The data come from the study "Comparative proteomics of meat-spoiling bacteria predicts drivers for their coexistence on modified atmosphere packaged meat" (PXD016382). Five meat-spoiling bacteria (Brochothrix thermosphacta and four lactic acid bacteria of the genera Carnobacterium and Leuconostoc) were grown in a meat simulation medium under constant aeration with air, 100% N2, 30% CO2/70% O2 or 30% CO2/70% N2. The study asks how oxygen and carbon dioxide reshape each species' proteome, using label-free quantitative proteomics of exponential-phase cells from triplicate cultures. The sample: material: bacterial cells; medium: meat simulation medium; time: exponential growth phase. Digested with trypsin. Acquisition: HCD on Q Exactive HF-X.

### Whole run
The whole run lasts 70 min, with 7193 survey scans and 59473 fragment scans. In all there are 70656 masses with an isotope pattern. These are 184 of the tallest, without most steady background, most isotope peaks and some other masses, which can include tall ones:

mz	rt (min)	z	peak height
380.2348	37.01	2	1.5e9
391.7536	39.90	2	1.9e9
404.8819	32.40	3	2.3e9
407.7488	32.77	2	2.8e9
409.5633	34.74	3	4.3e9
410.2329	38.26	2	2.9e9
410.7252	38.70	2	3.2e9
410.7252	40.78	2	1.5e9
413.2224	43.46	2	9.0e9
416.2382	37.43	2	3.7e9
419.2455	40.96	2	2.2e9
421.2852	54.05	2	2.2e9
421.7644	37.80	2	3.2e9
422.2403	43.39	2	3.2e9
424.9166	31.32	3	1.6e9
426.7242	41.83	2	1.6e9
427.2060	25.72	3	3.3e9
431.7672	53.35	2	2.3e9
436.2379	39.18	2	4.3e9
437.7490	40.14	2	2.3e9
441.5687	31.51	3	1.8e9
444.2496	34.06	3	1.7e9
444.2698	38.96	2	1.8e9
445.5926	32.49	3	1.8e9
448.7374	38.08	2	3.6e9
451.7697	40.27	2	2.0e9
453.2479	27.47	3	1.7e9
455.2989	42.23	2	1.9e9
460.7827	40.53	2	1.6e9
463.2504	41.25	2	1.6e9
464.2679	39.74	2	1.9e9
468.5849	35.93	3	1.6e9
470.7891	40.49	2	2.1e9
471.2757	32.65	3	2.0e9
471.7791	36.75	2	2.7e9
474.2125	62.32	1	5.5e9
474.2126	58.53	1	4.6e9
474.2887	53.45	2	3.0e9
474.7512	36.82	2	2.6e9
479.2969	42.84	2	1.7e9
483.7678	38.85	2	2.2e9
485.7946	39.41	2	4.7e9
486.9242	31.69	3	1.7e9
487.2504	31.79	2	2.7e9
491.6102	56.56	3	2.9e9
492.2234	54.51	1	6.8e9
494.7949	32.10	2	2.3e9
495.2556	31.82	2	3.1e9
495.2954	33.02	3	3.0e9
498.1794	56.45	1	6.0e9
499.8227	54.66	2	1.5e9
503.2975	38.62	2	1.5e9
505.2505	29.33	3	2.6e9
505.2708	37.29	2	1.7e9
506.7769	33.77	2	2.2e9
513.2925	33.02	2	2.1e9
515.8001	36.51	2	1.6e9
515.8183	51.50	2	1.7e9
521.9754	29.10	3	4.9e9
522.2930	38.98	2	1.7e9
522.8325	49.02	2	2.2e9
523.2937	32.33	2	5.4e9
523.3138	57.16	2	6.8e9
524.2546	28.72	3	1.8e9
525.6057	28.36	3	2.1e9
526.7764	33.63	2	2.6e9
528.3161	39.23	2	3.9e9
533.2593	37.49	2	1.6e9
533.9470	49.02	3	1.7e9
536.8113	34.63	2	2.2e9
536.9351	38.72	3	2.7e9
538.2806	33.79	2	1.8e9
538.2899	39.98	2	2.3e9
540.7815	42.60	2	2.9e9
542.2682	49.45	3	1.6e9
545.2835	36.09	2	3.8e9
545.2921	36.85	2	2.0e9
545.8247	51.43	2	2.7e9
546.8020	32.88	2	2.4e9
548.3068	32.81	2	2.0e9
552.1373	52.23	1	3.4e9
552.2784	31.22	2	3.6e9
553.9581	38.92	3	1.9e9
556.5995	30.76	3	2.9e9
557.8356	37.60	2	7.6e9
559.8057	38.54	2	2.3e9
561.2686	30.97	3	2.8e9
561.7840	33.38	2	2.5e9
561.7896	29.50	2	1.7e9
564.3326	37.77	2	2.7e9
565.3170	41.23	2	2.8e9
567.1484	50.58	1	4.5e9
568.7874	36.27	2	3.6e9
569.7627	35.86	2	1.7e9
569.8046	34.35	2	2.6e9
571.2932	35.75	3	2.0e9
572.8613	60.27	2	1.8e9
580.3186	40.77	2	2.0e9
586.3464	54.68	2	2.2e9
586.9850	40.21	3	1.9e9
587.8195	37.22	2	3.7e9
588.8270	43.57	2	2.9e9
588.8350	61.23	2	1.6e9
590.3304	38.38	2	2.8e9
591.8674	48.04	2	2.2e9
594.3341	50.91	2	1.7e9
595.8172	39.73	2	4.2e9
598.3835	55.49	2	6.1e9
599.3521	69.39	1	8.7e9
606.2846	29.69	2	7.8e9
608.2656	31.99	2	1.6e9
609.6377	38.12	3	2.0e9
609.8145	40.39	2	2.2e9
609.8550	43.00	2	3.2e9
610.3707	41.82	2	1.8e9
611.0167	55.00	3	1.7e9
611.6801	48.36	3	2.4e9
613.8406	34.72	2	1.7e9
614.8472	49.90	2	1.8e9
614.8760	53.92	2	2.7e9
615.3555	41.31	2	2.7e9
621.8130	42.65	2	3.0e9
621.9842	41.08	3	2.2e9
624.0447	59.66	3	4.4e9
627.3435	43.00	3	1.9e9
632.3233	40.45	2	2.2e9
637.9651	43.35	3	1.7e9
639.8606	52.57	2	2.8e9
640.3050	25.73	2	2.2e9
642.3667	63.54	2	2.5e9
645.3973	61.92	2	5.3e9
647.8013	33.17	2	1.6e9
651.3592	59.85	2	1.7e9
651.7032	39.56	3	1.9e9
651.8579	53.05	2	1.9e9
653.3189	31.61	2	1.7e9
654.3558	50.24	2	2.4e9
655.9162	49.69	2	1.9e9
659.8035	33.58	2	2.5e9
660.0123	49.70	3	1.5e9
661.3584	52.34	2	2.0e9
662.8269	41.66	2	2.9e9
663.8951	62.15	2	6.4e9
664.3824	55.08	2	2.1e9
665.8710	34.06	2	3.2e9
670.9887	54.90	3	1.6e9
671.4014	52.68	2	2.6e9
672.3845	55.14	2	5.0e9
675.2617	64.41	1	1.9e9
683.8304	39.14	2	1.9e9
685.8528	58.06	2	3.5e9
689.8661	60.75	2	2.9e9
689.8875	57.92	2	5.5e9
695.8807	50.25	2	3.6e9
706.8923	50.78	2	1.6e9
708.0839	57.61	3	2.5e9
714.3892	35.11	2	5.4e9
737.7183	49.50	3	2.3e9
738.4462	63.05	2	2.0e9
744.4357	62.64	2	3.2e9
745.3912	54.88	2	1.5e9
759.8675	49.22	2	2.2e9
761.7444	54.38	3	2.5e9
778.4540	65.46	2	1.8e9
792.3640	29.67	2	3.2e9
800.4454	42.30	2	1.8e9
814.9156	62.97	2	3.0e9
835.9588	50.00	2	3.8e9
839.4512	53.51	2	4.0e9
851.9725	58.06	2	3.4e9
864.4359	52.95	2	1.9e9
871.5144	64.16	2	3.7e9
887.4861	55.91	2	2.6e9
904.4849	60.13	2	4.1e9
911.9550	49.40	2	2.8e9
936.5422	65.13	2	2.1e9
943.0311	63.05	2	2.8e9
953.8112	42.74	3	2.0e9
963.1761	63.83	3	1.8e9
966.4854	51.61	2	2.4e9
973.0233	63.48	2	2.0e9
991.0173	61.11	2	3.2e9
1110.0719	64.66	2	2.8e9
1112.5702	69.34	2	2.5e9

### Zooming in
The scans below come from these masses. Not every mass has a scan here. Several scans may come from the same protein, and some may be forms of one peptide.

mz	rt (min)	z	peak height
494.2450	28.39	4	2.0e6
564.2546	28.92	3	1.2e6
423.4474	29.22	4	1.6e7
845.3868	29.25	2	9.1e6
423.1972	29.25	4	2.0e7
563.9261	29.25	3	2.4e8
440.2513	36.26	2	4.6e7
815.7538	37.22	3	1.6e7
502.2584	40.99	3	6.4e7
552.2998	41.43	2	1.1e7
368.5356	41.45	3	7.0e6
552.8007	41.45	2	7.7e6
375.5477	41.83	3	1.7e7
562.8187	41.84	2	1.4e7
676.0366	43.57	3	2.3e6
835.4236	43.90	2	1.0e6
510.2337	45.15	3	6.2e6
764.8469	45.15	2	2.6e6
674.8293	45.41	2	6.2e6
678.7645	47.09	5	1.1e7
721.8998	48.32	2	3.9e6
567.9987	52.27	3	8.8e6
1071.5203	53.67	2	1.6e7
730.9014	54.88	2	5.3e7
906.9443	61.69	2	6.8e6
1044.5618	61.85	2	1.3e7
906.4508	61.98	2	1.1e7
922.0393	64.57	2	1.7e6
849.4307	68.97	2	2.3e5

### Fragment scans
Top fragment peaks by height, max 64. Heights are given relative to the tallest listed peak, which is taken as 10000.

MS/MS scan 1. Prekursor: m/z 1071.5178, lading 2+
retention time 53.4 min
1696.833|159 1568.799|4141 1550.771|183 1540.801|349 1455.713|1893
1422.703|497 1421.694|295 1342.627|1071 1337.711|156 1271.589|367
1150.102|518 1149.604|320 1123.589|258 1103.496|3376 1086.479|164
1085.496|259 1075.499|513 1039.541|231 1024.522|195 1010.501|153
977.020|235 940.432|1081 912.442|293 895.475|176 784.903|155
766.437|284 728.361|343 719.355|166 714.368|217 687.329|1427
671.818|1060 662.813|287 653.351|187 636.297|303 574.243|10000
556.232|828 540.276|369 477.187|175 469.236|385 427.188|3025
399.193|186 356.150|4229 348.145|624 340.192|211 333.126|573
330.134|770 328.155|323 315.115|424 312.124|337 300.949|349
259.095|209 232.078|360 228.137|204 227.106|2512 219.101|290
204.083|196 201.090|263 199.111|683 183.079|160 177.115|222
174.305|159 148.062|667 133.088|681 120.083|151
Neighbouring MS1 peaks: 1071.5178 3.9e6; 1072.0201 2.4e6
Peptide call: C[Carbamidomethyl]ATIVEEHYPAALLPEEAE [firm]
From: Isoleucine--tRNA ligase (ileS, A0A7Z8CYC5)
Interpreted peaks: 148.06 = y1 | 199.11 = PE-CO internal | 201.09 = y2-H2O | 204.08 = a2 | 219.10 = y2 | 227.11 = PE internal | 232.08 = b2 | 259.10 = EE internal | 315.12 = b3-H2O | 330.13 = y3-H2O | 333.13 = b3 | 340.19 = LPE internal | 348.15 = y3 | 356.15 = PEE internal | 427.19 = PEEA internal | 469.24 = LPEE internal | 477.19 = y4 | 556.23 = y5-H2O | 574.24 = y5 | 636.30 = b11^2+ | 662.81 = b12-H2O^2+ | 671.82 = b12^2+ | 687.33 = y6 | 719.36 = b13-H2O^2+ | 728.36 = b13^2+ | 784.90 = b14^2+ | 912.44 = a8 | 940.43 = b8 | 1039.54 = y10 | 1075.50 = a9 | 1085.50 = b9-H2O | 1103.50 = b9 | 1271.59 = b11 | 1342.63 = b12 | 1455.71 = b13 | 1540.80 = a14 | 1568.80 = b14 | 1696.83 = y15

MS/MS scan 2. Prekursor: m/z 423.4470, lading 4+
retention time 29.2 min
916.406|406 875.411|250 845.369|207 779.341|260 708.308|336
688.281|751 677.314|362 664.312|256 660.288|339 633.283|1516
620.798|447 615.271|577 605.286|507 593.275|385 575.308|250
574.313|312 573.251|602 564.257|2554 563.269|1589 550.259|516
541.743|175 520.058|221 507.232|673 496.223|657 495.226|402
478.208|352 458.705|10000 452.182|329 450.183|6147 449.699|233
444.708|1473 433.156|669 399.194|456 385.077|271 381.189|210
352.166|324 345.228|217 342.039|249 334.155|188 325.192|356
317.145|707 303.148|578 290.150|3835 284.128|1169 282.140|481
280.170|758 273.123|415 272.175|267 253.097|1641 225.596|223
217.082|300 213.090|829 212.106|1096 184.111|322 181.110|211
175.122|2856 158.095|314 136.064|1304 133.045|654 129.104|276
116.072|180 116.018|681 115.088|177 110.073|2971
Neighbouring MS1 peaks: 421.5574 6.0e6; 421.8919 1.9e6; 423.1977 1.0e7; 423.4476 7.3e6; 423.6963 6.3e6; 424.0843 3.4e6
Peptide call: HDVGSHPDAPNLC[Carbamidomethyl]DR with an M+1 precursor [firm]
From: Isoleucine--tRNA ligase (ileS, A0A7Z8CYC5)
Interpreted peaks: 110.07 = Imm-H | 133.05 = Imm-C(cam) | 158.10 = y1-NH3 | 175.12 = y1 | 184.11 = PN-CO internal | 212.11 = PN internal | 213.09 = PD internal | 217.08 = y3-NH3^2+ | 225.60 = y3^2+ | 253.10 = b2 | 273.12 = y2-NH3 | 282.14 = y4^2+ | 284.13 = PDA internal | 290.15 = y2 | 317.15 = b6^2+ | 325.19 = PNL internal | 334.16 = b3-H2O | 352.17 = b3 | 433.16 = y3-NH3 | 449.70 = b9-H2O^2+ | 450.18 = y3 | 458.71 = b9^2+ | 478.21 = b5-H2O | 495.23 = PDAPN internal | 496.22 = b5 | 507.23 = b10^2+ | 563.27 = y4 | 564.26 = b11^2+ | 605.29 = a6 | 615.27 = b6-H2O | 620.80 = b12^2+ | 633.28 = b6 | 660.29 = y5-NH3 | 677.31 = y5 | 845.37 = b8 | 916.41 = b9

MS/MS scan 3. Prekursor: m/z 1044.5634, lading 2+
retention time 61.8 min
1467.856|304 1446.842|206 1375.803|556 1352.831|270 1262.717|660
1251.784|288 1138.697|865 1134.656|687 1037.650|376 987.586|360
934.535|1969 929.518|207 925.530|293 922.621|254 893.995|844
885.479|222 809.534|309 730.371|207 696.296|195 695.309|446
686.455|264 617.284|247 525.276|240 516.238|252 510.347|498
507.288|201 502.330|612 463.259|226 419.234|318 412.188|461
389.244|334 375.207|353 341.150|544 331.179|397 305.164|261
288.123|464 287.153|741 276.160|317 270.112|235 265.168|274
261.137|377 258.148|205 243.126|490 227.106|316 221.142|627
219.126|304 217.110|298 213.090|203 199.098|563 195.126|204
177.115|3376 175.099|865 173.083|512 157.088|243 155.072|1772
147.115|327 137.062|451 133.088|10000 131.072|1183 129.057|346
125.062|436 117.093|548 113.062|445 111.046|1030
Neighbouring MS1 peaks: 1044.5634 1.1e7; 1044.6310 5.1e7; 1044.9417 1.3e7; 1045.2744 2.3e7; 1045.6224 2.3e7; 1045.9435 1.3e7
Peptide call: ETAPENALQFDSVAILIEK [firm]
From: Isoleucine--tRNA ligase (ileS, A0A7Z8CYC5)
Interpreted peaks: 147.12 = y1 | 213.09 = b2-H2O | 258.15 = y2-H2O | 276.16 = y2 | 389.24 = y3 | 502.33 = y4 | 686.46 = y6 | 695.31 = b7-H2O | 696.30 = b7-NH3 | 885.48 = y16-NH3^2+ | 894.00 = y16^2+ | 929.52 = y17^2+ | 987.59 = y9 | 1134.66 = y10 | 1262.72 = y11 | 1375.80 = y12 | 1446.84 = y13

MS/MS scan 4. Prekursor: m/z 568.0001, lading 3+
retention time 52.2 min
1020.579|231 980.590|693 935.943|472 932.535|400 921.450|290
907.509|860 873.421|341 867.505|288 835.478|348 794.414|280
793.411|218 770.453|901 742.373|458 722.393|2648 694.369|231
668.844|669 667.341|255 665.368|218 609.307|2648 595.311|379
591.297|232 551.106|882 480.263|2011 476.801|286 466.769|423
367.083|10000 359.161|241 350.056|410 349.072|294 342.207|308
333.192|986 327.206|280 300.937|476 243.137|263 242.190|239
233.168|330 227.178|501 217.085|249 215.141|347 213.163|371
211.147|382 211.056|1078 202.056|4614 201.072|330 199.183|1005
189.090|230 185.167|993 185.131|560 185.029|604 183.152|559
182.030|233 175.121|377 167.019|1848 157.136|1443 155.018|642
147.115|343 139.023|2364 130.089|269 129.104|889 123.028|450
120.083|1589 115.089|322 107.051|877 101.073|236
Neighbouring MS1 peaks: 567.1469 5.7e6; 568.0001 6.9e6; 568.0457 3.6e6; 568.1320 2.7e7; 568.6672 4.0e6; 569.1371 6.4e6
Peptide call: IKAVVGSDPLLEFGTR [firm]
From: Nicotinate phosphoribosyltransferase (CKN69_00225, A0A2R7ZXR6)
Interpreted peaks: 120.08 = Imm-F | 175.12 = y1 | 242.19 = b2 | 327.21 = AVVG internal | 333.19 = y3 | 359.16 = VGSD internal | 466.77 = y8^2+ | 480.26 = y4 | 591.30 = y5-H2O | 609.31 = y5 | 722.39 = y6 | 770.45 = b8 | 835.48 = y7 | 867.51 = b9 | 932.54 = y8 | 980.59 = b10

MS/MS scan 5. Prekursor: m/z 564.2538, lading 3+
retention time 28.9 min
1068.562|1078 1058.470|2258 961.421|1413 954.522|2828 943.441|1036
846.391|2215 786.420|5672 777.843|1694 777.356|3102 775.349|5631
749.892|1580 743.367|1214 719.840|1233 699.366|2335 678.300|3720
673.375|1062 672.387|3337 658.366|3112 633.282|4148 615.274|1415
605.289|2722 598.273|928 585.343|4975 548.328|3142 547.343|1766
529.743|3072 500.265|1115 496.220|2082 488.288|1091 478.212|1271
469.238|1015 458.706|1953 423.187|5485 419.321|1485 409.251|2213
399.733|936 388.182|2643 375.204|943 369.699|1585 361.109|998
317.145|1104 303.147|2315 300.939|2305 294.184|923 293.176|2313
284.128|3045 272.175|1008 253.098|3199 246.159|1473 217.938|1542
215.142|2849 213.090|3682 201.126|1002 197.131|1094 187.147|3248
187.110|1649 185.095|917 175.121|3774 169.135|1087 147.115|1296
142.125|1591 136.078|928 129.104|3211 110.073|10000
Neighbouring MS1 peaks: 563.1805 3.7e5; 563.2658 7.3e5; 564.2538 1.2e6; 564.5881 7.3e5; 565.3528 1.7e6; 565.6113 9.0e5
Peptide call: HDVGSHPDAPN[Deamidated]LC[Carbamidomethyl]DR [good]
From: Isoleucine--tRNA ligase (ileS, A0A7Z8CYC5)
Interpreted peaks: 110.07 = Imm-H | 175.12 = y1 | 253.10 = b2 | 284.13 = PDA internal | 317.15 = b6^2+ | 388.18 = y6^2+ | 423.19 = b8^2+ | 458.71 = b9^2+ | 478.21 = b5-H2O | 496.22 = b5 | 529.74 = y9^2+ | 598.27 = y10^2+ | 605.29 = a6 | 615.27 = b6-H2O | 633.28 = b6 | 678.30 = y5 | 719.84 = y13^2+ | 775.35 = y6 | 777.36 = y14^2+ | 846.39 = y7 | 961.42 = y8 | 1058.47 = y9

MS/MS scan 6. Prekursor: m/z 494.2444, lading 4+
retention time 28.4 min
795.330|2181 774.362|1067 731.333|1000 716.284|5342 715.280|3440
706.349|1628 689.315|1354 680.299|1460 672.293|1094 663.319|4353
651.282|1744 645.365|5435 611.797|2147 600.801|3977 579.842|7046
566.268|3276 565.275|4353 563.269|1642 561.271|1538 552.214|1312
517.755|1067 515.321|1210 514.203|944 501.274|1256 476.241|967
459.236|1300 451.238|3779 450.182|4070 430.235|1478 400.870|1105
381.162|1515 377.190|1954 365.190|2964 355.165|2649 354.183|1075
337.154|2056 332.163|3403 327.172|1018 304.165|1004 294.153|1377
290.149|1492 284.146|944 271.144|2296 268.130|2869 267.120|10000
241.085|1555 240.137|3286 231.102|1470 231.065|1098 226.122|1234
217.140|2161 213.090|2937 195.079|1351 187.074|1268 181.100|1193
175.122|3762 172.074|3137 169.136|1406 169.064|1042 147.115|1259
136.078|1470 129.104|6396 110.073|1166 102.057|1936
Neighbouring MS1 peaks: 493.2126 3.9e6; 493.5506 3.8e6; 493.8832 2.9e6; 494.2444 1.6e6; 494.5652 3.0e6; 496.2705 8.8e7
Peptide call: GVKHDVGSHPDAPNLC[Carbamidomethyl]DR [good]
From: Isoleucine--tRNA ligase (ileS, A0A7Z8CYC5)
Interpreted peaks: 110.07 = Imm-H | 129.10 = a2 | 175.12 = y1 | 290.15 = y2 | 377.19 = b11^3+ | 400.87 = b12^3+ | 450.18 = y3 | 459.24 = b9^2+ | 563.27 = y4 | 565.28 = b11^2+ | 600.80 = b12^2+ | 706.35 = b14^2+ | 774.36 = y6

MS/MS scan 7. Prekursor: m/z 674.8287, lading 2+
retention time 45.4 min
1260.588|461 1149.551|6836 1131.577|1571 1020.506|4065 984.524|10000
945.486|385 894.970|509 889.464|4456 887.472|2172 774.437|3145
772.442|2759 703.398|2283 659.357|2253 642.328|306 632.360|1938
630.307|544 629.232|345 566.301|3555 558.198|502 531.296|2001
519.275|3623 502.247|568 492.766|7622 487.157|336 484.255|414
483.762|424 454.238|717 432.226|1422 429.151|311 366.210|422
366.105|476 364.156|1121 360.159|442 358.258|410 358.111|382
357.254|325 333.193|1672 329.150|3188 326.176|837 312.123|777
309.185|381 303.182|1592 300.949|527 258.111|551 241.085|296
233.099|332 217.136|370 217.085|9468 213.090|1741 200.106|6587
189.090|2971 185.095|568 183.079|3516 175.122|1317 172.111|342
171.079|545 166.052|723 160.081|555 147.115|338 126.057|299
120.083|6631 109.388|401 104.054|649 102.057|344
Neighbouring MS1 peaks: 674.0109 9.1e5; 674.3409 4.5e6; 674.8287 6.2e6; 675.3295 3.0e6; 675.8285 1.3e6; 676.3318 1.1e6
Peptide call: AQEMDAAIWGTR [firm]
From: Nicotinate phosphoribosyltransferase (CKN69_00225, A0A2R7ZXR6)
Interpreted peaks: 102.06 = Imm-E | 104.05 = Imm-M | 172.11 = a2 | 175.12 = y1 | 183.08 = b2-NH3 | 200.11 = b2 | 258.11 = DAA internal | 312.12 = b3-NH3 | 329.15 = b3 | 333.19 = y3 | 502.25 = y4-NH3 | 519.28 = y4 | 558.20 = b5-NH3 | 629.23 = b6-NH3 | 630.31 = y11-H2O^2+ | 632.36 = y5 | 703.40 = y6 | 774.44 = y7 | 889.46 = y8 | 1020.51 = y9 | 1149.55 = y10 | 1260.59 = y11-NH3
Likely interfering peptide: SEFPDLQVEQR [z=2] - 217.09 = b2 | 303.18 = y2 | 364.16 = b3 | 432.23 = y3 | 531.30 = y4 | 659.36 = y5 | 772.44 = y6 | 887.47 = y7 | 984.52 = y8

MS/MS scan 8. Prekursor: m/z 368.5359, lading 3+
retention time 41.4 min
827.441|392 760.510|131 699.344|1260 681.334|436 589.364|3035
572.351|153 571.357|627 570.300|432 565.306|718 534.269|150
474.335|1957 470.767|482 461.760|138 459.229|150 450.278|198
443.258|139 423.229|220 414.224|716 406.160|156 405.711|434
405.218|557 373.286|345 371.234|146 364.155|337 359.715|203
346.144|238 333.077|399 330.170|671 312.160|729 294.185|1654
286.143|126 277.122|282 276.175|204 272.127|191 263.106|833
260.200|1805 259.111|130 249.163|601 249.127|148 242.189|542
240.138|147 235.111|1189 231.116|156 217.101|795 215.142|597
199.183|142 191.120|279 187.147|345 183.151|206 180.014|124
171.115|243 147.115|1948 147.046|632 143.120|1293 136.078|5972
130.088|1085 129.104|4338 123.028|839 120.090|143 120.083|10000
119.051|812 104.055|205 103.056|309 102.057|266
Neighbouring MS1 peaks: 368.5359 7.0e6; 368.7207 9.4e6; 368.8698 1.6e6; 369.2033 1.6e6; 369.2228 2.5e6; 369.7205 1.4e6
Peptide call: YLKEFEFK [firm]
From: Nicotinate phosphoribosyltransferase (CKN69_00225, A0A2R7ZXR6)
Interpreted peaks: 102.06 = Imm-E | 120.08 = Imm-F | 129.10 = y1-H2O | 130.09 = y1-NH3 | 136.08 = Imm-Y | 147.12 = y1 | 242.19 = LK internal | 249.13 = EF-CO internal | 249.16 = a2 | 259.11 = EF-H2O internal | 276.18 = y2-H2O | 277.12 = EF internal | 294.19 = y2 | 371.23 = LKE internal | 405.22 = y3-H2O | 405.71 = b6^2+ | 414.22 = y6^2+ | 423.23 = y3 | 461.76 = y7-H2O^2+ | 470.77 = y7^2+ | 570.30 = y4 | 681.33 = y5-H2O | 699.34 = y5 | 827.44 = y6

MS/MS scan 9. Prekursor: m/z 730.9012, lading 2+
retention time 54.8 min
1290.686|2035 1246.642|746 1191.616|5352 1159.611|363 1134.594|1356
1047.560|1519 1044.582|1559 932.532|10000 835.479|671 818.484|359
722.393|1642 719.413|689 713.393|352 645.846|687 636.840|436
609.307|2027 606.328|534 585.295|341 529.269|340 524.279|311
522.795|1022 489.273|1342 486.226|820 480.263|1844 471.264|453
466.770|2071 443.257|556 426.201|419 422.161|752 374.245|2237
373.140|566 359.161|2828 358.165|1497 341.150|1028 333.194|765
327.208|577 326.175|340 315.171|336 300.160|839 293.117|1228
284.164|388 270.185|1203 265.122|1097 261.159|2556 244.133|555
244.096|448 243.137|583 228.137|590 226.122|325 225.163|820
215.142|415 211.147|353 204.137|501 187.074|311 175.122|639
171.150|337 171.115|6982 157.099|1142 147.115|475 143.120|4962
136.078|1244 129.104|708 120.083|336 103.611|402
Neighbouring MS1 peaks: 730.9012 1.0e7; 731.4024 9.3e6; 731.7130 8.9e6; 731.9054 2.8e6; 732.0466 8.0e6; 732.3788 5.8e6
Against scan 4, the neutral mass is about 241.19 Da lighter. Recurring here: that scan's y1, y3, y4, y5, y6, y7, y8 and y8^2+. Moved by the same mass: scan 4's b8 to 529.27 (b6 here).
Peptide call: AVVGSDPLLEFGTR [firm]
From: Nicotinate phosphoribosyltransferase (CKN69_00225, A0A2R7ZXR6)
Interpreted peaks: 120.08 = Imm-F | 129.10 = VG-CO internal | 143.12 = a2 | 157.10 = VG internal | 171.12 = b2 | 175.12 = y1 | 211.15 = PL internal | 215.14 = LE-CO internal | 226.12 = VGS-H2O internal | 243.14 = LE internal | 244.13 = VGS internal | 270.19 = b3 | 326.18 = DPL internal | 327.21 = b4 | 333.19 = y3 | 359.16 = VGSD internal | 466.77 = y8^2+ | 480.26 = y4 | 524.28 = y9^2+ | 529.27 = b6 | 609.31 = y5 | 636.84 = y12-H2O^2+ | 645.85 = y12^2+ | 722.39 = y6 | 835.48 = y7 | 932.53 = y8 | 1047.56 = y9 | 1134.59 = y10 | 1191.62 = y11 | 1290.69 = y12
Likely interfering peptide: YEELGELLSDPEVISDTKR [z=3] - 293.12 = b2 | 422.16 = b3 | 606.33 = y5 | 719.41 = y6 | 818.48 = y7 | 1044.58 = y9 | 1159.61 = y10 | 1246.64 = y11

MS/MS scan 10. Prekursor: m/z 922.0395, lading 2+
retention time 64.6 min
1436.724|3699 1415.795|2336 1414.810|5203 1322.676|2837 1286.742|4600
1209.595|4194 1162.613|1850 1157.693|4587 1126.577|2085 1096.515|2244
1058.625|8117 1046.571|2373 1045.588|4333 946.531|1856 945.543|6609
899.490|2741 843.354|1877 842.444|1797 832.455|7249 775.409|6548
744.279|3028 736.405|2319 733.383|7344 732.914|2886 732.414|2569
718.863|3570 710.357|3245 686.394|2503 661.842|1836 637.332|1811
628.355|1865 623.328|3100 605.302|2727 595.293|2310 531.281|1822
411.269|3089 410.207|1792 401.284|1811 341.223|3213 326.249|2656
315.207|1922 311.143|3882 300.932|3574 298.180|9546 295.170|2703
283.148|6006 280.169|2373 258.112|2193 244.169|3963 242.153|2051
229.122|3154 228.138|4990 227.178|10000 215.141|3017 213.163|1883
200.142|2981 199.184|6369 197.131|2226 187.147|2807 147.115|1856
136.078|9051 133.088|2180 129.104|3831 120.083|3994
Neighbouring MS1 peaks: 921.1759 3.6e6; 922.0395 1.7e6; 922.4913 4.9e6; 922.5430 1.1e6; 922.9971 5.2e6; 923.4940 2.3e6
Peptide call: LTTIQEVLLVTTSEAPK [firm]
From: NAD(P)H-dependent oxidoreductase (MX635_00640, A0AAW8R9D8)
Interpreted peaks: 129.10 = y1-H2O | 147.12 = y1 | 187.15 = a2 | 197.13 = b2-H2O | 215.14 = b2 | 244.17 = y2 | 298.18 = b3-H2O | 315.21 = y3 | 326.25 = VLL internal | 411.27 = b4-H2O | 531.28 = y5 | 733.38 = y7 | 832.46 = y8 | 945.54 = y9 | 1058.63 = y10 | 1157.69 = y11 | 1286.74 = y12 | 1414.81 = y13
Likely interfering peptide: YFGNIEKEDLLNLIY [z=2] - 295.17 = y2 | 311.14 = b2 | 595.29 = b5 | 1096.52 = b9 | 1209.60 = b10 | 1322.68 = b11 | 1436.72 = b12

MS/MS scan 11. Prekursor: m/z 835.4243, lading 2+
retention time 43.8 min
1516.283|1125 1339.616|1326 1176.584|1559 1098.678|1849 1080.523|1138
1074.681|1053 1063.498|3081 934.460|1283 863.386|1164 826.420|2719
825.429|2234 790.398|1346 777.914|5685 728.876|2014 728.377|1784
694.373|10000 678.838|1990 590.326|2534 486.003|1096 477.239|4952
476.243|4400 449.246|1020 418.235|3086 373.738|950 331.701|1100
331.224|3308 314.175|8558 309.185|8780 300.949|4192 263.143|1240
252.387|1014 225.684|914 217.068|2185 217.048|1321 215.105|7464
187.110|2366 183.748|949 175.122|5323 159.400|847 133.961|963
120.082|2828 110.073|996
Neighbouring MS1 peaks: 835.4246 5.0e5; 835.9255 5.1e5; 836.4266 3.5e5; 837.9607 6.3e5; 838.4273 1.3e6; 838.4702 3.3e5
Peptide call: DVVYIEAADAYERR [firm]
From: Isoleucine--tRNA ligase (ileS, A0A7Z8CYC5)
Interpreted peaks: 175.12 = y1 | 187.11 = a2 | 215.11 = b2 | 263.14 = VY internal | 314.18 = b3 | 331.22 = y2 | 449.25 = a4 | 476.24 = y8^2+ | 477.24 = b4 | 590.33 = b5 | 678.84 = y11^2+ | 694.37 = y5 | 728.38 = y12^2+ | 728.88 = y12^2+ iso1 | 777.91 = y13^2+ | 790.40 = b7 | 826.42 = parent-H2O^2+ | 934.46 = y8-NH3 | 1063.50 = y9-NH3 | 1080.52 = y9 | 1176.58 = y10-NH3 | 1339.62 = b12

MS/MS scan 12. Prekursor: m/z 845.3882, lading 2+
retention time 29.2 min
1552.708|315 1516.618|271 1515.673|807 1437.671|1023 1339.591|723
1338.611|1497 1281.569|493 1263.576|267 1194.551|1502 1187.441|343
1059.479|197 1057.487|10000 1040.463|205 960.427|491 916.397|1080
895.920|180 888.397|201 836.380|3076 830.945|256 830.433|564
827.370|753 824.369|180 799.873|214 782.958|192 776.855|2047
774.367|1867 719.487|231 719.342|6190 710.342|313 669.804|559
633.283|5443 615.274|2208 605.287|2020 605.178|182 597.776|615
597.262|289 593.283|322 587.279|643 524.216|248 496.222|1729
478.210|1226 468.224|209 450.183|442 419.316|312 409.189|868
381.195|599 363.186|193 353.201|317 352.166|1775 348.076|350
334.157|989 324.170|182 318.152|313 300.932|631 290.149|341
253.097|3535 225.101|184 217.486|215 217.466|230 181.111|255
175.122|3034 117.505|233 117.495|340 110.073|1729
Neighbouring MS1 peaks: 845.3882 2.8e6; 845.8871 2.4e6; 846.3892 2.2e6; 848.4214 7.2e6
Compared with scan 5, this peptide measures about 0.98 Da lighter. Shared peaks include that scan's b2, b5, b6 and y1. Shifted by that mass, divided by the ion's charge: scan 5's y6 to 774.37, y8 to 960.43, y9 to 1057.49, y10^2+ to 597.78, y13^2+ to 719.34.
Peptide call: HDVGSHPDAPNLC[Carbamidomethyl]DR [firm]
From: Isoleucine--tRNA ligase (ileS, A0A7Z8CYC5)
Interpreted peaks: 110.07 = Imm-H | 175.12 = y1 | 225.10 = a2 | 253.10 = b2 | 290.15 = y2 | 324.17 = a3 | 334.16 = b3-H2O | 352.17 = b3 | 381.20 = a4 | 409.19 = b4 | 450.18 = y3 | 468.22 = a5 | 478.21 = b5-H2O | 496.22 = b5 | 597.78 = y10^2+ | 605.29 = a6 | 615.27 = b6-H2O | 633.28 = b6 | 669.80 = y12^2+ | 710.34 = y13-H2O^2+ | 719.34 = y13^2+ | 774.37 = y6 | 776.86 = y14^2+ | 836.38 = parent-H2O^2+ | 916.40 = b9 | 960.43 = y8 | 1040.46 = y9-NH3 | 1057.49 = y9 | 1194.55 = y10 | 1263.58 = y11-H2O | 1281.57 = y11 | 1338.61 = y12 | 1437.67 = y13 | 1552.71 = y14

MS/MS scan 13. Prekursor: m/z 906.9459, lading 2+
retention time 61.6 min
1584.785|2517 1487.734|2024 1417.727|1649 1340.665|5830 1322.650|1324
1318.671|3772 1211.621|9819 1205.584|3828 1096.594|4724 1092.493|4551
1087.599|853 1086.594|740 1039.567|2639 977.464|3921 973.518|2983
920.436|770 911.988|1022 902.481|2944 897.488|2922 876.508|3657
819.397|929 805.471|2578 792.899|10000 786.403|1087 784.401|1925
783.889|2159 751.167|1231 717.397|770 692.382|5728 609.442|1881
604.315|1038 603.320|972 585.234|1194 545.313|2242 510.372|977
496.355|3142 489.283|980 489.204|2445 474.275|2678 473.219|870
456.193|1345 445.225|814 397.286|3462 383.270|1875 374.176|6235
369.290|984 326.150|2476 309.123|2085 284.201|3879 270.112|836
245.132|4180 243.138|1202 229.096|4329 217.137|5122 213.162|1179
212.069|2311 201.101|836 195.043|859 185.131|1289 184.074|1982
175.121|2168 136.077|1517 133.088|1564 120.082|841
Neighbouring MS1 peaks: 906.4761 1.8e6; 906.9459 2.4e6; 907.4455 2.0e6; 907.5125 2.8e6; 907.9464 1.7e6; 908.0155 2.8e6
Peptide call: NNPFEN[Deamidated]GYAIFAGLER [firm]
From: Nicotinate phosphoribosyltransferase (CKN69_00225, A0A2R7ZXR6)
Interpreted peaks: 120.08 = Imm-F | 136.08 = Imm-Y | 175.12 = y1 | 185.13 = AI internal | 201.10 = a2 | 212.07 = b2-NH3 | 217.14 = PF-CO internal | 229.10 = b2 | 243.14 = LE internal | 245.13 = PF internal | 309.12 = b3-NH3 | 326.15 = b3 | 374.18 = PFE internal | 445.23 = a4 | 456.19 = b4-NH3 | 473.22 = b4 | 474.28 = y4 | 489.20 = PFEN[Deamidated] internal | 545.31 = y5 | 585.23 = b5-NH3 | 692.38 = y6 | 783.89 = y14-H2O^2+ | 792.90 = y14^2+ | 805.47 = y7 | 876.51 = y8 | 1039.57 = y9 | 1096.59 = y10 | 1211.62 = y11 | 1322.65 = y12-H2O | 1340.67 = y12 | 1487.73 = y13 | 1584.79 = y14

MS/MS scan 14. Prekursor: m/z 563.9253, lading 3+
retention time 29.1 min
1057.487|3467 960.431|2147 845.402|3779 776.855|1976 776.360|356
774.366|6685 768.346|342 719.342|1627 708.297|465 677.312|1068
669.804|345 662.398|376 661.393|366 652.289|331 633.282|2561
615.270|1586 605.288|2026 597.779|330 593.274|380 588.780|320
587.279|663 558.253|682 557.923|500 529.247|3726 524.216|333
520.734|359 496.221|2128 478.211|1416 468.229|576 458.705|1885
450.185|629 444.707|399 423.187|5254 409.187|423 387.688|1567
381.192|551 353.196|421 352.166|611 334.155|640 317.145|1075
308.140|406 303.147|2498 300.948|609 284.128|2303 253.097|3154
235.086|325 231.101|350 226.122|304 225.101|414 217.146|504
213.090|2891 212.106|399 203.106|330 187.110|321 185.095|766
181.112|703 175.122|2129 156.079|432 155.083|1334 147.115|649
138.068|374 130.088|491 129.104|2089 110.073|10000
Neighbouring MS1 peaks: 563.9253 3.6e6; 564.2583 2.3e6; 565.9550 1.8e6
Same neutral mass as scan 12, at another charge and at about the same time. Recurring here: that scan's y3, y6, y8, y9, y10^2+, y12^2+, y13^2+ and y14^2+.
Peptide call: HDVGSHPDAPNLC[Carbamidomethyl]DR [firm]
From: Isoleucine--tRNA ligase (ileS, A0A7Z8CYC5)
Interpreted peaks: 110.07 = Imm-H | 175.12 = y1 | 185.10 = PD-CO internal | 212.11 = PN internal | 213.09 = PD internal | 225.10 = a2 | 235.09 = b2-H2O | 253.10 = b2 | 284.13 = PDA internal | 308.14 = b6-H2O^2+ | 317.15 = b6^2+ | 334.16 = b3-H2O | 352.17 = b3 | 381.19 = a4 | 387.69 = y6^2+ | 409.19 = b4 | 423.19 = b8^2+ | 450.19 = y3 | 458.71 = b9^2+ | 468.23 = a5 | 478.21 = b5-H2O | 496.22 = b5 | 520.73 = y9-NH3^2+ | 529.25 = y9^2+ | 557.92 = parent-H2O^3+ | 558.25 = parent-NH3^3+ | 597.78 = y10^2+ | 605.29 = a6 | 615.27 = b6-H2O | 633.28 = b6 | 669.80 = y12^2+ | 677.31 = y5 | 719.34 = y13^2+ | 768.35 = y14-NH3^2+ | 774.37 = y6 | 776.86 = y14^2+ | 845.40 = y7 | 960.43 = y8 | 1057.49 = y9

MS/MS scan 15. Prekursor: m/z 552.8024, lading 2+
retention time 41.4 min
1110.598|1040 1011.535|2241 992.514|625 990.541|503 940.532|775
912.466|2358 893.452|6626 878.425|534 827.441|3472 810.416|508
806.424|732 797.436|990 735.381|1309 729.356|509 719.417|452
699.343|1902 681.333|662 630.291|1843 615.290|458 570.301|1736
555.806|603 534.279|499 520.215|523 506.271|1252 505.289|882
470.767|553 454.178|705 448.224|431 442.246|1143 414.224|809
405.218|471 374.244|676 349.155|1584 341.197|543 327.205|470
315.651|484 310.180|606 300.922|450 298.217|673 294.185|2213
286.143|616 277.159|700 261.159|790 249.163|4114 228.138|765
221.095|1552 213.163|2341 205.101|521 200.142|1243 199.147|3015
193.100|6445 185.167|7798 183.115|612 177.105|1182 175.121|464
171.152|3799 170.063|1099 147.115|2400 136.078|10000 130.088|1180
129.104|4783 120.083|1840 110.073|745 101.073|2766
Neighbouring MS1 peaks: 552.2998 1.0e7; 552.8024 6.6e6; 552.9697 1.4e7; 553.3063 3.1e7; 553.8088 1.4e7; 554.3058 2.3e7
Peptide call: YLKEFEFK with an M+1 precursor [firm]
From: Nicotinate phosphoribosyltransferase (CKN69_00225, A0A2R7ZXR6)
Interpreted peaks: 120.08 = Imm-F | 129.10 = y1-H2O | 130.09 = y1-NH3 | 136.08 = Imm-Y | 147.12 = y1 | 249.16 = a2 | 277.16 = b2 | 294.19 = y2 | 405.22 = y3-H2O | 414.22 = y6^2+ | 470.77 = y7^2+ | 570.30 = y4 | 681.33 = y5-H2O | 699.34 = y5 | 810.42 = b6 | 827.44 = y6 | 940.53 = y7

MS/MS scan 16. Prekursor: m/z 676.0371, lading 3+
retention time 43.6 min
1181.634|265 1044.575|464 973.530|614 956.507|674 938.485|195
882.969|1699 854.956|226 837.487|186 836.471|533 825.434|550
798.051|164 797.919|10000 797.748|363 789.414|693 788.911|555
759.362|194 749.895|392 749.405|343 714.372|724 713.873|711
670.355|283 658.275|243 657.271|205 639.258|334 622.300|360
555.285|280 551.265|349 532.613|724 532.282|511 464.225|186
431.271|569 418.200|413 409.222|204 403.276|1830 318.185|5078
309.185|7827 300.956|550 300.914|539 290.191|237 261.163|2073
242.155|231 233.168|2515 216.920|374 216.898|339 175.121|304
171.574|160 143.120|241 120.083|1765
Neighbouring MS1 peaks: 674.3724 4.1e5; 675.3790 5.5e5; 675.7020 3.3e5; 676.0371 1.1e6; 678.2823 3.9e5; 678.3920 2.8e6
Peptide call: IFGIPASGTHAHSLVQAYR with an M+1 precursor [firm]
From: Nicotinate phosphoribosyltransferase (CKN69_00225, A0A2R7ZXR6)
Interpreted peaks: 120.08 = Imm-F | 175.12 = y1 | 233.17 = a2 | 261.16 = b2 | 290.19 = a3 | 318.19 = b3 | 403.28 = a4 | 409.22 = y3 | 431.27 = b4 | 551.27 = PASGTH internal | 670.36 = y12^2+ | 713.87 = y13^2+ | 714.37 = y13^2+ iso1 | 788.91 = y15-H2O^2+ | 789.41 = y15-NH3^2+ | 797.92 = y15^2+ | 836.47 = y7 | 882.97 = y17^2+ | 956.51 = y18^2+ | 973.53 = y8 | 1044.58 = y9 | 1181.63 = y10

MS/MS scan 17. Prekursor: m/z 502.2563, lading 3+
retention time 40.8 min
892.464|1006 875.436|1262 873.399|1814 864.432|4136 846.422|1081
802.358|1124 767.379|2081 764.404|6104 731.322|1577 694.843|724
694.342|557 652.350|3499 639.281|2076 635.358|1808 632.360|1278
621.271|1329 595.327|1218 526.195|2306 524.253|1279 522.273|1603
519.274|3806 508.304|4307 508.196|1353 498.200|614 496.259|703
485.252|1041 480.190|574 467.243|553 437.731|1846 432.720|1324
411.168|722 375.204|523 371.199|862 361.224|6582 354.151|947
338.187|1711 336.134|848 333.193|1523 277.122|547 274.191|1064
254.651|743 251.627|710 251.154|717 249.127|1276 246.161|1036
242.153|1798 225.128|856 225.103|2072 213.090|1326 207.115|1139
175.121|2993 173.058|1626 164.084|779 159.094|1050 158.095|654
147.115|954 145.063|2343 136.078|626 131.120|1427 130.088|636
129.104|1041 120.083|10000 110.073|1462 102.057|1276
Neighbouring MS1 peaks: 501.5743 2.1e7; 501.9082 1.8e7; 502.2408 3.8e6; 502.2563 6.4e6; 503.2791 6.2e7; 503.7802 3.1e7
Compared with scan 7, this peptide measures about 156.10 Da heavier. Recurring here: scan 7's y1, y3, y4 and y5. Shifted by that mass: scan 7's b3 to 485.25 (b4 here).
Peptide call: RAQEMDAAIWGTR [firm]
From: Nicotinate phosphoribosyltransferase (CKN69_00225, A0A2R7ZXR6)
Interpreted peaks: 102.06 = Imm-E | 158.10 = y1-NH3 | 159.09 = Imm-W | 175.12 = y1 | 251.63 = y4-NH3^2+ | 333.19 = y3 | 467.24 = b4-H2O | 485.25 = b4 | 519.27 = y4 | 632.36 = y5 | 731.32 = b6 | 802.36 = b7 | 873.40 = b8

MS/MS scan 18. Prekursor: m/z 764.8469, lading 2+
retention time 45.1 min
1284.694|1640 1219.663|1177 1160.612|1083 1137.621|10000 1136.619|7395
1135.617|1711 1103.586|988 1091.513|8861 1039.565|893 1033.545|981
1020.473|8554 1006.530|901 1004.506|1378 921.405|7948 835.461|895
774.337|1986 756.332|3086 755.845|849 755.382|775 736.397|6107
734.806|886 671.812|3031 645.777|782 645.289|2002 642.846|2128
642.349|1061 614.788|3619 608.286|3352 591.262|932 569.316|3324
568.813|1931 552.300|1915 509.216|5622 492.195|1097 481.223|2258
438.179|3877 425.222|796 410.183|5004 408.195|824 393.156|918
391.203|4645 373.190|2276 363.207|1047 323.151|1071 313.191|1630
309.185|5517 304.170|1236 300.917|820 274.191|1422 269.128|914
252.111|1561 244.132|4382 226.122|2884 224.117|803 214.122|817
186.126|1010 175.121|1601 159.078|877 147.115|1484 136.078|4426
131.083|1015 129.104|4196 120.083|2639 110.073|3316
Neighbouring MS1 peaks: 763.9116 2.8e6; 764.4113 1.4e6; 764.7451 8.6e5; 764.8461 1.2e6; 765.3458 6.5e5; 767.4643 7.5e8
Peptide call: ADNHAVFEC[Carbamidomethyl]YFR [firm]
From: Nicotinate phosphoribosyltransferase (CKN69_00225, A0A2R7ZXR6)
Interpreted peaks: 110.07 = Imm-H | 120.08 = Imm-F | 136.08 = Imm-Y | 159.08 = a2 | 175.12 = y1 | 224.12 = NH-CO internal | 252.11 = NH internal | 323.15 = NHA internal | 410.18 = a4 | 438.18 = b4 | 481.22 = a5 | 492.20 = b5-NH3 | 509.22 = b5 | 591.26 = b6-NH3 | 608.29 = b6 | 614.79 = y9^2+ | 645.29 = y4 | 671.81 = y10^2+ | 755.85 = parent-H2O^2+ | 756.33 = parent-NH3^2+ | 774.34 = y5 | 921.41 = y6 | 1020.47 = y7 | 1091.51 = y8
Likely interfering peptide: SAYSTGKPALGVGPGNVPSYIEK [z=3] - 147.12 = y1 | 736.40 = y6 | 1006.53 = y9 | 1033.55 = b11 | 1103.59 = y10 | 1160.61 = y11

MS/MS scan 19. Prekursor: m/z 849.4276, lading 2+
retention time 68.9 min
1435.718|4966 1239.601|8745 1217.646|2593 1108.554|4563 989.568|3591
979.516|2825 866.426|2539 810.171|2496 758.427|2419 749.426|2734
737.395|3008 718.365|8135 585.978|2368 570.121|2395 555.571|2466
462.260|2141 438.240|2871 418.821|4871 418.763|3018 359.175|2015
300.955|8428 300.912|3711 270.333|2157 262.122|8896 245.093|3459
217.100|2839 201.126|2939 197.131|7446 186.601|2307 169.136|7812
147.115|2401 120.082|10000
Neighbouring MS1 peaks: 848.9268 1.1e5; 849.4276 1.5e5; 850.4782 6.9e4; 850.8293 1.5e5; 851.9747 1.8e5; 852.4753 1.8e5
Peptide call: FNPVMELEDLAGFSK with an M+1 precursor [firm]
From: NAD(P)H-dependent oxidoreductase (MX635_00640, A0AAW8R9D8)
Interpreted peaks: 120.08 = Imm-F | 147.12 = y1 | 169.14 = PV-CO internal | 197.13 = PV internal | 245.09 = b2-NH3 | 262.12 = b2 | 359.18 = b3 | 438.24 = y4 | 718.37 = y13^2+ | 737.40 = y7 | 866.43 = y8 | 979.52 = y9 | 1108.55 = y10 | 1239.60 = y11 | 1435.72 = y13

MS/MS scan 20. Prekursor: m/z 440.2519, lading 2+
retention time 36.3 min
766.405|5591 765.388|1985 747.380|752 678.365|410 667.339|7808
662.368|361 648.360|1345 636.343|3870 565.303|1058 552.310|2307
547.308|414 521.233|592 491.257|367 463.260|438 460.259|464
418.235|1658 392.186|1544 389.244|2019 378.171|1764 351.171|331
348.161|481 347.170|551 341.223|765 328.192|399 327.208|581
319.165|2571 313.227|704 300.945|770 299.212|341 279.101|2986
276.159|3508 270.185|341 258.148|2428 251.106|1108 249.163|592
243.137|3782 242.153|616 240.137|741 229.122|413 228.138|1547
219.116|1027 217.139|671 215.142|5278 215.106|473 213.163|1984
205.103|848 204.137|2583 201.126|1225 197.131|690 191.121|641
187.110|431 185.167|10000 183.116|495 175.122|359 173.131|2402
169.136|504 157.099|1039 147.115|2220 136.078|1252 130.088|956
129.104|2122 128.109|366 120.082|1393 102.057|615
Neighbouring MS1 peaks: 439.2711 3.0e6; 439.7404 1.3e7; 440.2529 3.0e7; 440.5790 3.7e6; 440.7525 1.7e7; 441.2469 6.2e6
Peptide call: IVDYIEK [firm]
From: Nicotinate phosphoribosyltransferase (CKN69_00225, A0A2R7ZXR6)
Interpreted peaks: 102.06 = Imm-E | 129.10 = y1-H2O | 130.09 = y1-NH3 | 136.08 = Imm-Y | 147.12 = y1 | 185.17 = a2 | 187.11 = VD-CO internal | 213.16 = b2 | 215.11 = VD internal | 215.14 = IE-CO internal | 243.14 = IE internal | 251.11 = DY-CO internal | 258.15 = y2-H2O | 276.16 = y2 | 279.10 = DY internal | 328.19 = b3 | 378.17 = VDY internal | 389.24 = y3 | 392.19 = DYI internal | 463.26 = a4 | 491.26 = b4 | 521.23 = DYIE internal | 552.31 = y4 | 667.34 = y5 | 766.41 = y6

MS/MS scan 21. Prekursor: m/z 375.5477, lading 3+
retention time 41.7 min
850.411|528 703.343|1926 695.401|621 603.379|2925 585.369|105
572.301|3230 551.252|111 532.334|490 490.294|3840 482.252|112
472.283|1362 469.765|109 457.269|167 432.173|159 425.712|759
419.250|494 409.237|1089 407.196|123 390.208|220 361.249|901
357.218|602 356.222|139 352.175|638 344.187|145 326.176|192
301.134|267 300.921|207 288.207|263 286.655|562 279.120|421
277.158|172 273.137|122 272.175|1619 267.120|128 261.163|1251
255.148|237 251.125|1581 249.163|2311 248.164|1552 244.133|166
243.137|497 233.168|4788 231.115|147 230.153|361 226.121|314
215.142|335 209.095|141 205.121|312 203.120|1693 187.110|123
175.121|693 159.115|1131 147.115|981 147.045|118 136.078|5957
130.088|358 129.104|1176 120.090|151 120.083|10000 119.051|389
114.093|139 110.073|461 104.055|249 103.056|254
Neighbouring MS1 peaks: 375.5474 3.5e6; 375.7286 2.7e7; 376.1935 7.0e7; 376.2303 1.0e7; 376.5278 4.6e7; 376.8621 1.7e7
Peptide call: SVDKYLMIR [firm]
From: Isoleucine--tRNA ligase (ileS, A0A7Z8CYC5)
Interpreted peaks: 104.06 = Imm-M | 136.08 = Imm-Y | 159.12 = a2 | 175.12 = y1 | 187.11 = b2 | 288.21 = y2 | 419.25 = y3 | 469.77 = y7^2+ | 532.33 = y4 | 695.40 = y5
Likely interfering peptide: YIFMYHPR [z=3] - 272.18 = y2 | 277.16 = b2 | 409.24 = y3 | 572.30 = y4 | 703.34 = y5 | 850.41 = y6

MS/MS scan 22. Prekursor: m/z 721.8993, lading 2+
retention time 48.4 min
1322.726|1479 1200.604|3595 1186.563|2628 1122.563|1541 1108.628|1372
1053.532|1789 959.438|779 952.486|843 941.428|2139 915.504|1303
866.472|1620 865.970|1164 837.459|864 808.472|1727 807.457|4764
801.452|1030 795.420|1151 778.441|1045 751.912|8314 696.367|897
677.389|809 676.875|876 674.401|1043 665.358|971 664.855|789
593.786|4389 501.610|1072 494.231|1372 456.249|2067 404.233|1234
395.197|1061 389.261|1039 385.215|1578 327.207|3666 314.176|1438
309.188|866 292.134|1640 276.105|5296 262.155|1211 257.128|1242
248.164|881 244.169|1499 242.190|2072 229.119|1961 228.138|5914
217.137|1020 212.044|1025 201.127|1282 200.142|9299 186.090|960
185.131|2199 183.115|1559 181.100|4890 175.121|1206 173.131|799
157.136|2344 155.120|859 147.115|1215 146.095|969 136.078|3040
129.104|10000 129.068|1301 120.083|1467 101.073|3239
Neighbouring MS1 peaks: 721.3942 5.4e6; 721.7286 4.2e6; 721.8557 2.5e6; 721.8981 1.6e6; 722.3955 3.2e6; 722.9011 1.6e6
Peptide call: LKFTDSDIAYLR with an M+1 precursor [good]
From: Nicotinate phosphoribosyltransferase (CKN69_00225, A0A2R7ZXR6)
Interpreted peaks: 120.08 = Imm-F | 136.08 = Imm-Y | 175.12 = y1 | 242.19 = b2 | 389.26 = b3 | 395.20 = b7-H2O^2+ | 664.86 = y11^2+ | 665.36 = y11^2+ iso1 | 837.46 = y7 | 952.49 = y8 | 1053.53 = y9 | 1200.60 = y10

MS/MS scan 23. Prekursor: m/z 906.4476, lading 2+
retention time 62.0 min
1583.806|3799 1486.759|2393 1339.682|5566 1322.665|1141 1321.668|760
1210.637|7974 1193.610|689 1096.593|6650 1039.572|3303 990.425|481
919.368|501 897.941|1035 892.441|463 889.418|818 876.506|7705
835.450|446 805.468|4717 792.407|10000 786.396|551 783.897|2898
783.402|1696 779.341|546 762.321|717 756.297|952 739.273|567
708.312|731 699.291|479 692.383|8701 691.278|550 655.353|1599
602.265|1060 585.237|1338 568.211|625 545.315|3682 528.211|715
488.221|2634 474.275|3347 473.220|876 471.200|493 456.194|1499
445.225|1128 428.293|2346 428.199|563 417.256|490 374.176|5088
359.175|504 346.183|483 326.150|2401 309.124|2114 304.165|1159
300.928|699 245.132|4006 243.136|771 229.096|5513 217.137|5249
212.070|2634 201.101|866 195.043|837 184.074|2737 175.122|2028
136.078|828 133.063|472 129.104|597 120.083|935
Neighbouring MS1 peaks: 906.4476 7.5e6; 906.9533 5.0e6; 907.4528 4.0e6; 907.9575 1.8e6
Against scan 13, this peptide measures about 1.00 Da lighter. Shared peaks include scan 13's y1, y4, y5, y6, y7, y8, y9 and y10. Moved by the same mass, divided by the ion's charge: scan 13's y11 to 1210.64, y12 to 1339.68, y13 to 1486.76, y14 to 1583.81, y14^2+ to 792.41.
Peptide call: NNPFENGYAIFAGLER [good]
From: Nicotinate phosphoribosyltransferase (CKN69_00225, A0A2R7ZXR6)
Interpreted peaks: 120.08 = Imm-F | 136.08 = Imm-Y | 175.12 = y1 | 201.10 = a2 | 212.07 = b2-NH3 | 217.14 = PF-CO internal | 229.10 = b2 | 243.14 = LE internal | 245.13 = PF internal | 304.17 = y2 | 309.12 = b3-NH3 | 326.15 = b3 | 359.18 = NPF internal | 374.18 = PFE internal | 417.26 = y3 | 445.23 = a4 | 456.19 = b4-NH3 | 473.22 = b4 | 474.28 = y4 | 488.22 = NPFE internal | 545.32 = y5 | 585.24 = b5-NH3 | 602.27 = b5 | 692.38 = y6 | 708.31 = PFENGY internal | 783.40 = y14-H2O^2+ | 783.90 = y14-NH3^2+ | 792.41 = y14^2+ | 805.47 = y7 | 876.51 = y8 | 897.94 = parent-NH3^2+ | 919.37 = b8-NH3 | 1039.57 = y9 | 1096.59 = y10 | 1193.61 = y11-NH3 | 1210.64 = y11 | 1321.67 = y12-H2O | 1322.67 = y12-NH3 | 1339.68 = y12 | 1486.76 = y13 | 1583.81 = y14

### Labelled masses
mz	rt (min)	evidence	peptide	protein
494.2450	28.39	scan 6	GVKHDVGSHPDAPNLC[Carbamidomethyl]DR	ileS
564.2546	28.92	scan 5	HDVGSHPDAPN[Deamidated]LC[Carbamidomethyl]DR	ileS
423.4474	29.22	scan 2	HDVGSHPDAPNLC[Carbamidomethyl]DR with an M+1 precursor	ileS
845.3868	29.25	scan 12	HDVGSHPDAPNLC[Carbamidomethyl]DR	ileS
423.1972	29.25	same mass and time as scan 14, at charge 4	HDVGSHPDAPNLC[Carbamidomethyl]DR	ileS
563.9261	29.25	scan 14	HDVGSHPDAPNLC[Carbamidomethyl]DR	ileS
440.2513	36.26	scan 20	IVDYIEK	Nicotinate phosphoribosyltransferase (A0A2R7ZXR6)
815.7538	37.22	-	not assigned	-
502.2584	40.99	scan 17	RAQEMDAAIWGTR	Nicotinate phosphoribosyltransferase (A0A2R7ZXR6)
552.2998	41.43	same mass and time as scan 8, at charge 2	YLKEFEFK	Nicotinate phosphoribosyltransferase (A0A2R7ZXR6)
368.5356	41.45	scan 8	YLKEFEFK	Nicotinate phosphoribosyltransferase (A0A2R7ZXR6)
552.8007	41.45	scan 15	YLKEFEFK with an M+1 precursor	Nicotinate phosphoribosyltransferase (A0A2R7ZXR6)
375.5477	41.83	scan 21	SVDKYLMIR	ileS
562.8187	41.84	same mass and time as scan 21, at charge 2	SVDKYLMIR	ileS
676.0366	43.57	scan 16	IFGIPASGTHAHSLVQAYR with an M+1 precursor	Nicotinate phosphoribosyltransferase (A0A2R7ZXR6)
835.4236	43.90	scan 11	DVVYIEAADAYERR	ileS
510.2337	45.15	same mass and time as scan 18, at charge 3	ADNHAVFEC[Carbamidomethyl]YFR	Nicotinate phosphoribosyltransferase (A0A2R7ZXR6)
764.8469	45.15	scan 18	ADNHAVFEC[Carbamidomethyl]YFR	Nicotinate phosphoribosyltransferase (A0A2R7ZXR6)
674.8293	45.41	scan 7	AQEMDAAIWGTR	Nicotinate phosphoribosyltransferase (A0A2R7ZXR6)
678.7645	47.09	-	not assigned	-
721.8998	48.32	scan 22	LKFTDSDIAYLR with an M+1 precursor	Nicotinate phosphoribosyltransferase (A0A2R7ZXR6)
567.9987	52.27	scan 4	IKAVVGSDPLLEFGTR	Nicotinate phosphoribosyltransferase (A0A2R7ZXR6)
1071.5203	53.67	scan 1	C[Carbamidomethyl]ATIVEEHYPAALLPEEAE	ileS
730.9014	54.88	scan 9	AVVGSDPLLEFGTR	Nicotinate phosphoribosyltransferase (A0A2R7ZXR6)
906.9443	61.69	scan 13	NNPFEN[Deamidated]GYAIFAGLER	Nicotinate phosphoribosyltransferase (A0A2R7ZXR6)
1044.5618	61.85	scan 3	ETAPENALQFDSVAILIEK	ileS
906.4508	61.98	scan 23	NNPFENGYAIFAGLER	Nicotinate phosphoribosyltransferase (A0A2R7ZXR6)
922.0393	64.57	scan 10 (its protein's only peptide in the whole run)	LTTIQEVLLVTTSEAPK	NAD(P)H-dependent oxidoreductase (A0AAW8R9D8) (rests on one peptide)
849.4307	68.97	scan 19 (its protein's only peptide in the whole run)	FNPVMELEDLAGFSK with an M+1 precursor	NAD(P)H-dependent oxidoreductase (A0AAW8R9D8) (rests on one peptide)

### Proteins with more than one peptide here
- Scans 1, 2, 3, 5, 6, 11, 12, 14 and 21: 6 peptides of Isoleucine--tRNA ligase (ileS, A0A7Z8CYC5). These scans cover residues 674-682, 724-737, 863-881 and 892-928 of its 928 residues.
- Scans 4, 7, 8, 9, 13, 15, 16, 17, 18, 20, 22 and 23: 10 peptides of Nicotinate phosphoribosyltransferase (CKN69_00225, A0A2R7ZXR6). These scans cover residues 31-77, 89-96, 148-176 and 194-212 of its 492 residues.
- Scans 10 and 19: 2 peptides of NAD(P)H-dependent oxidoreductase (MX635_00640, A0AAW8R9D8). These scans cover residues 39-53 and 114-130 of its 188 residues.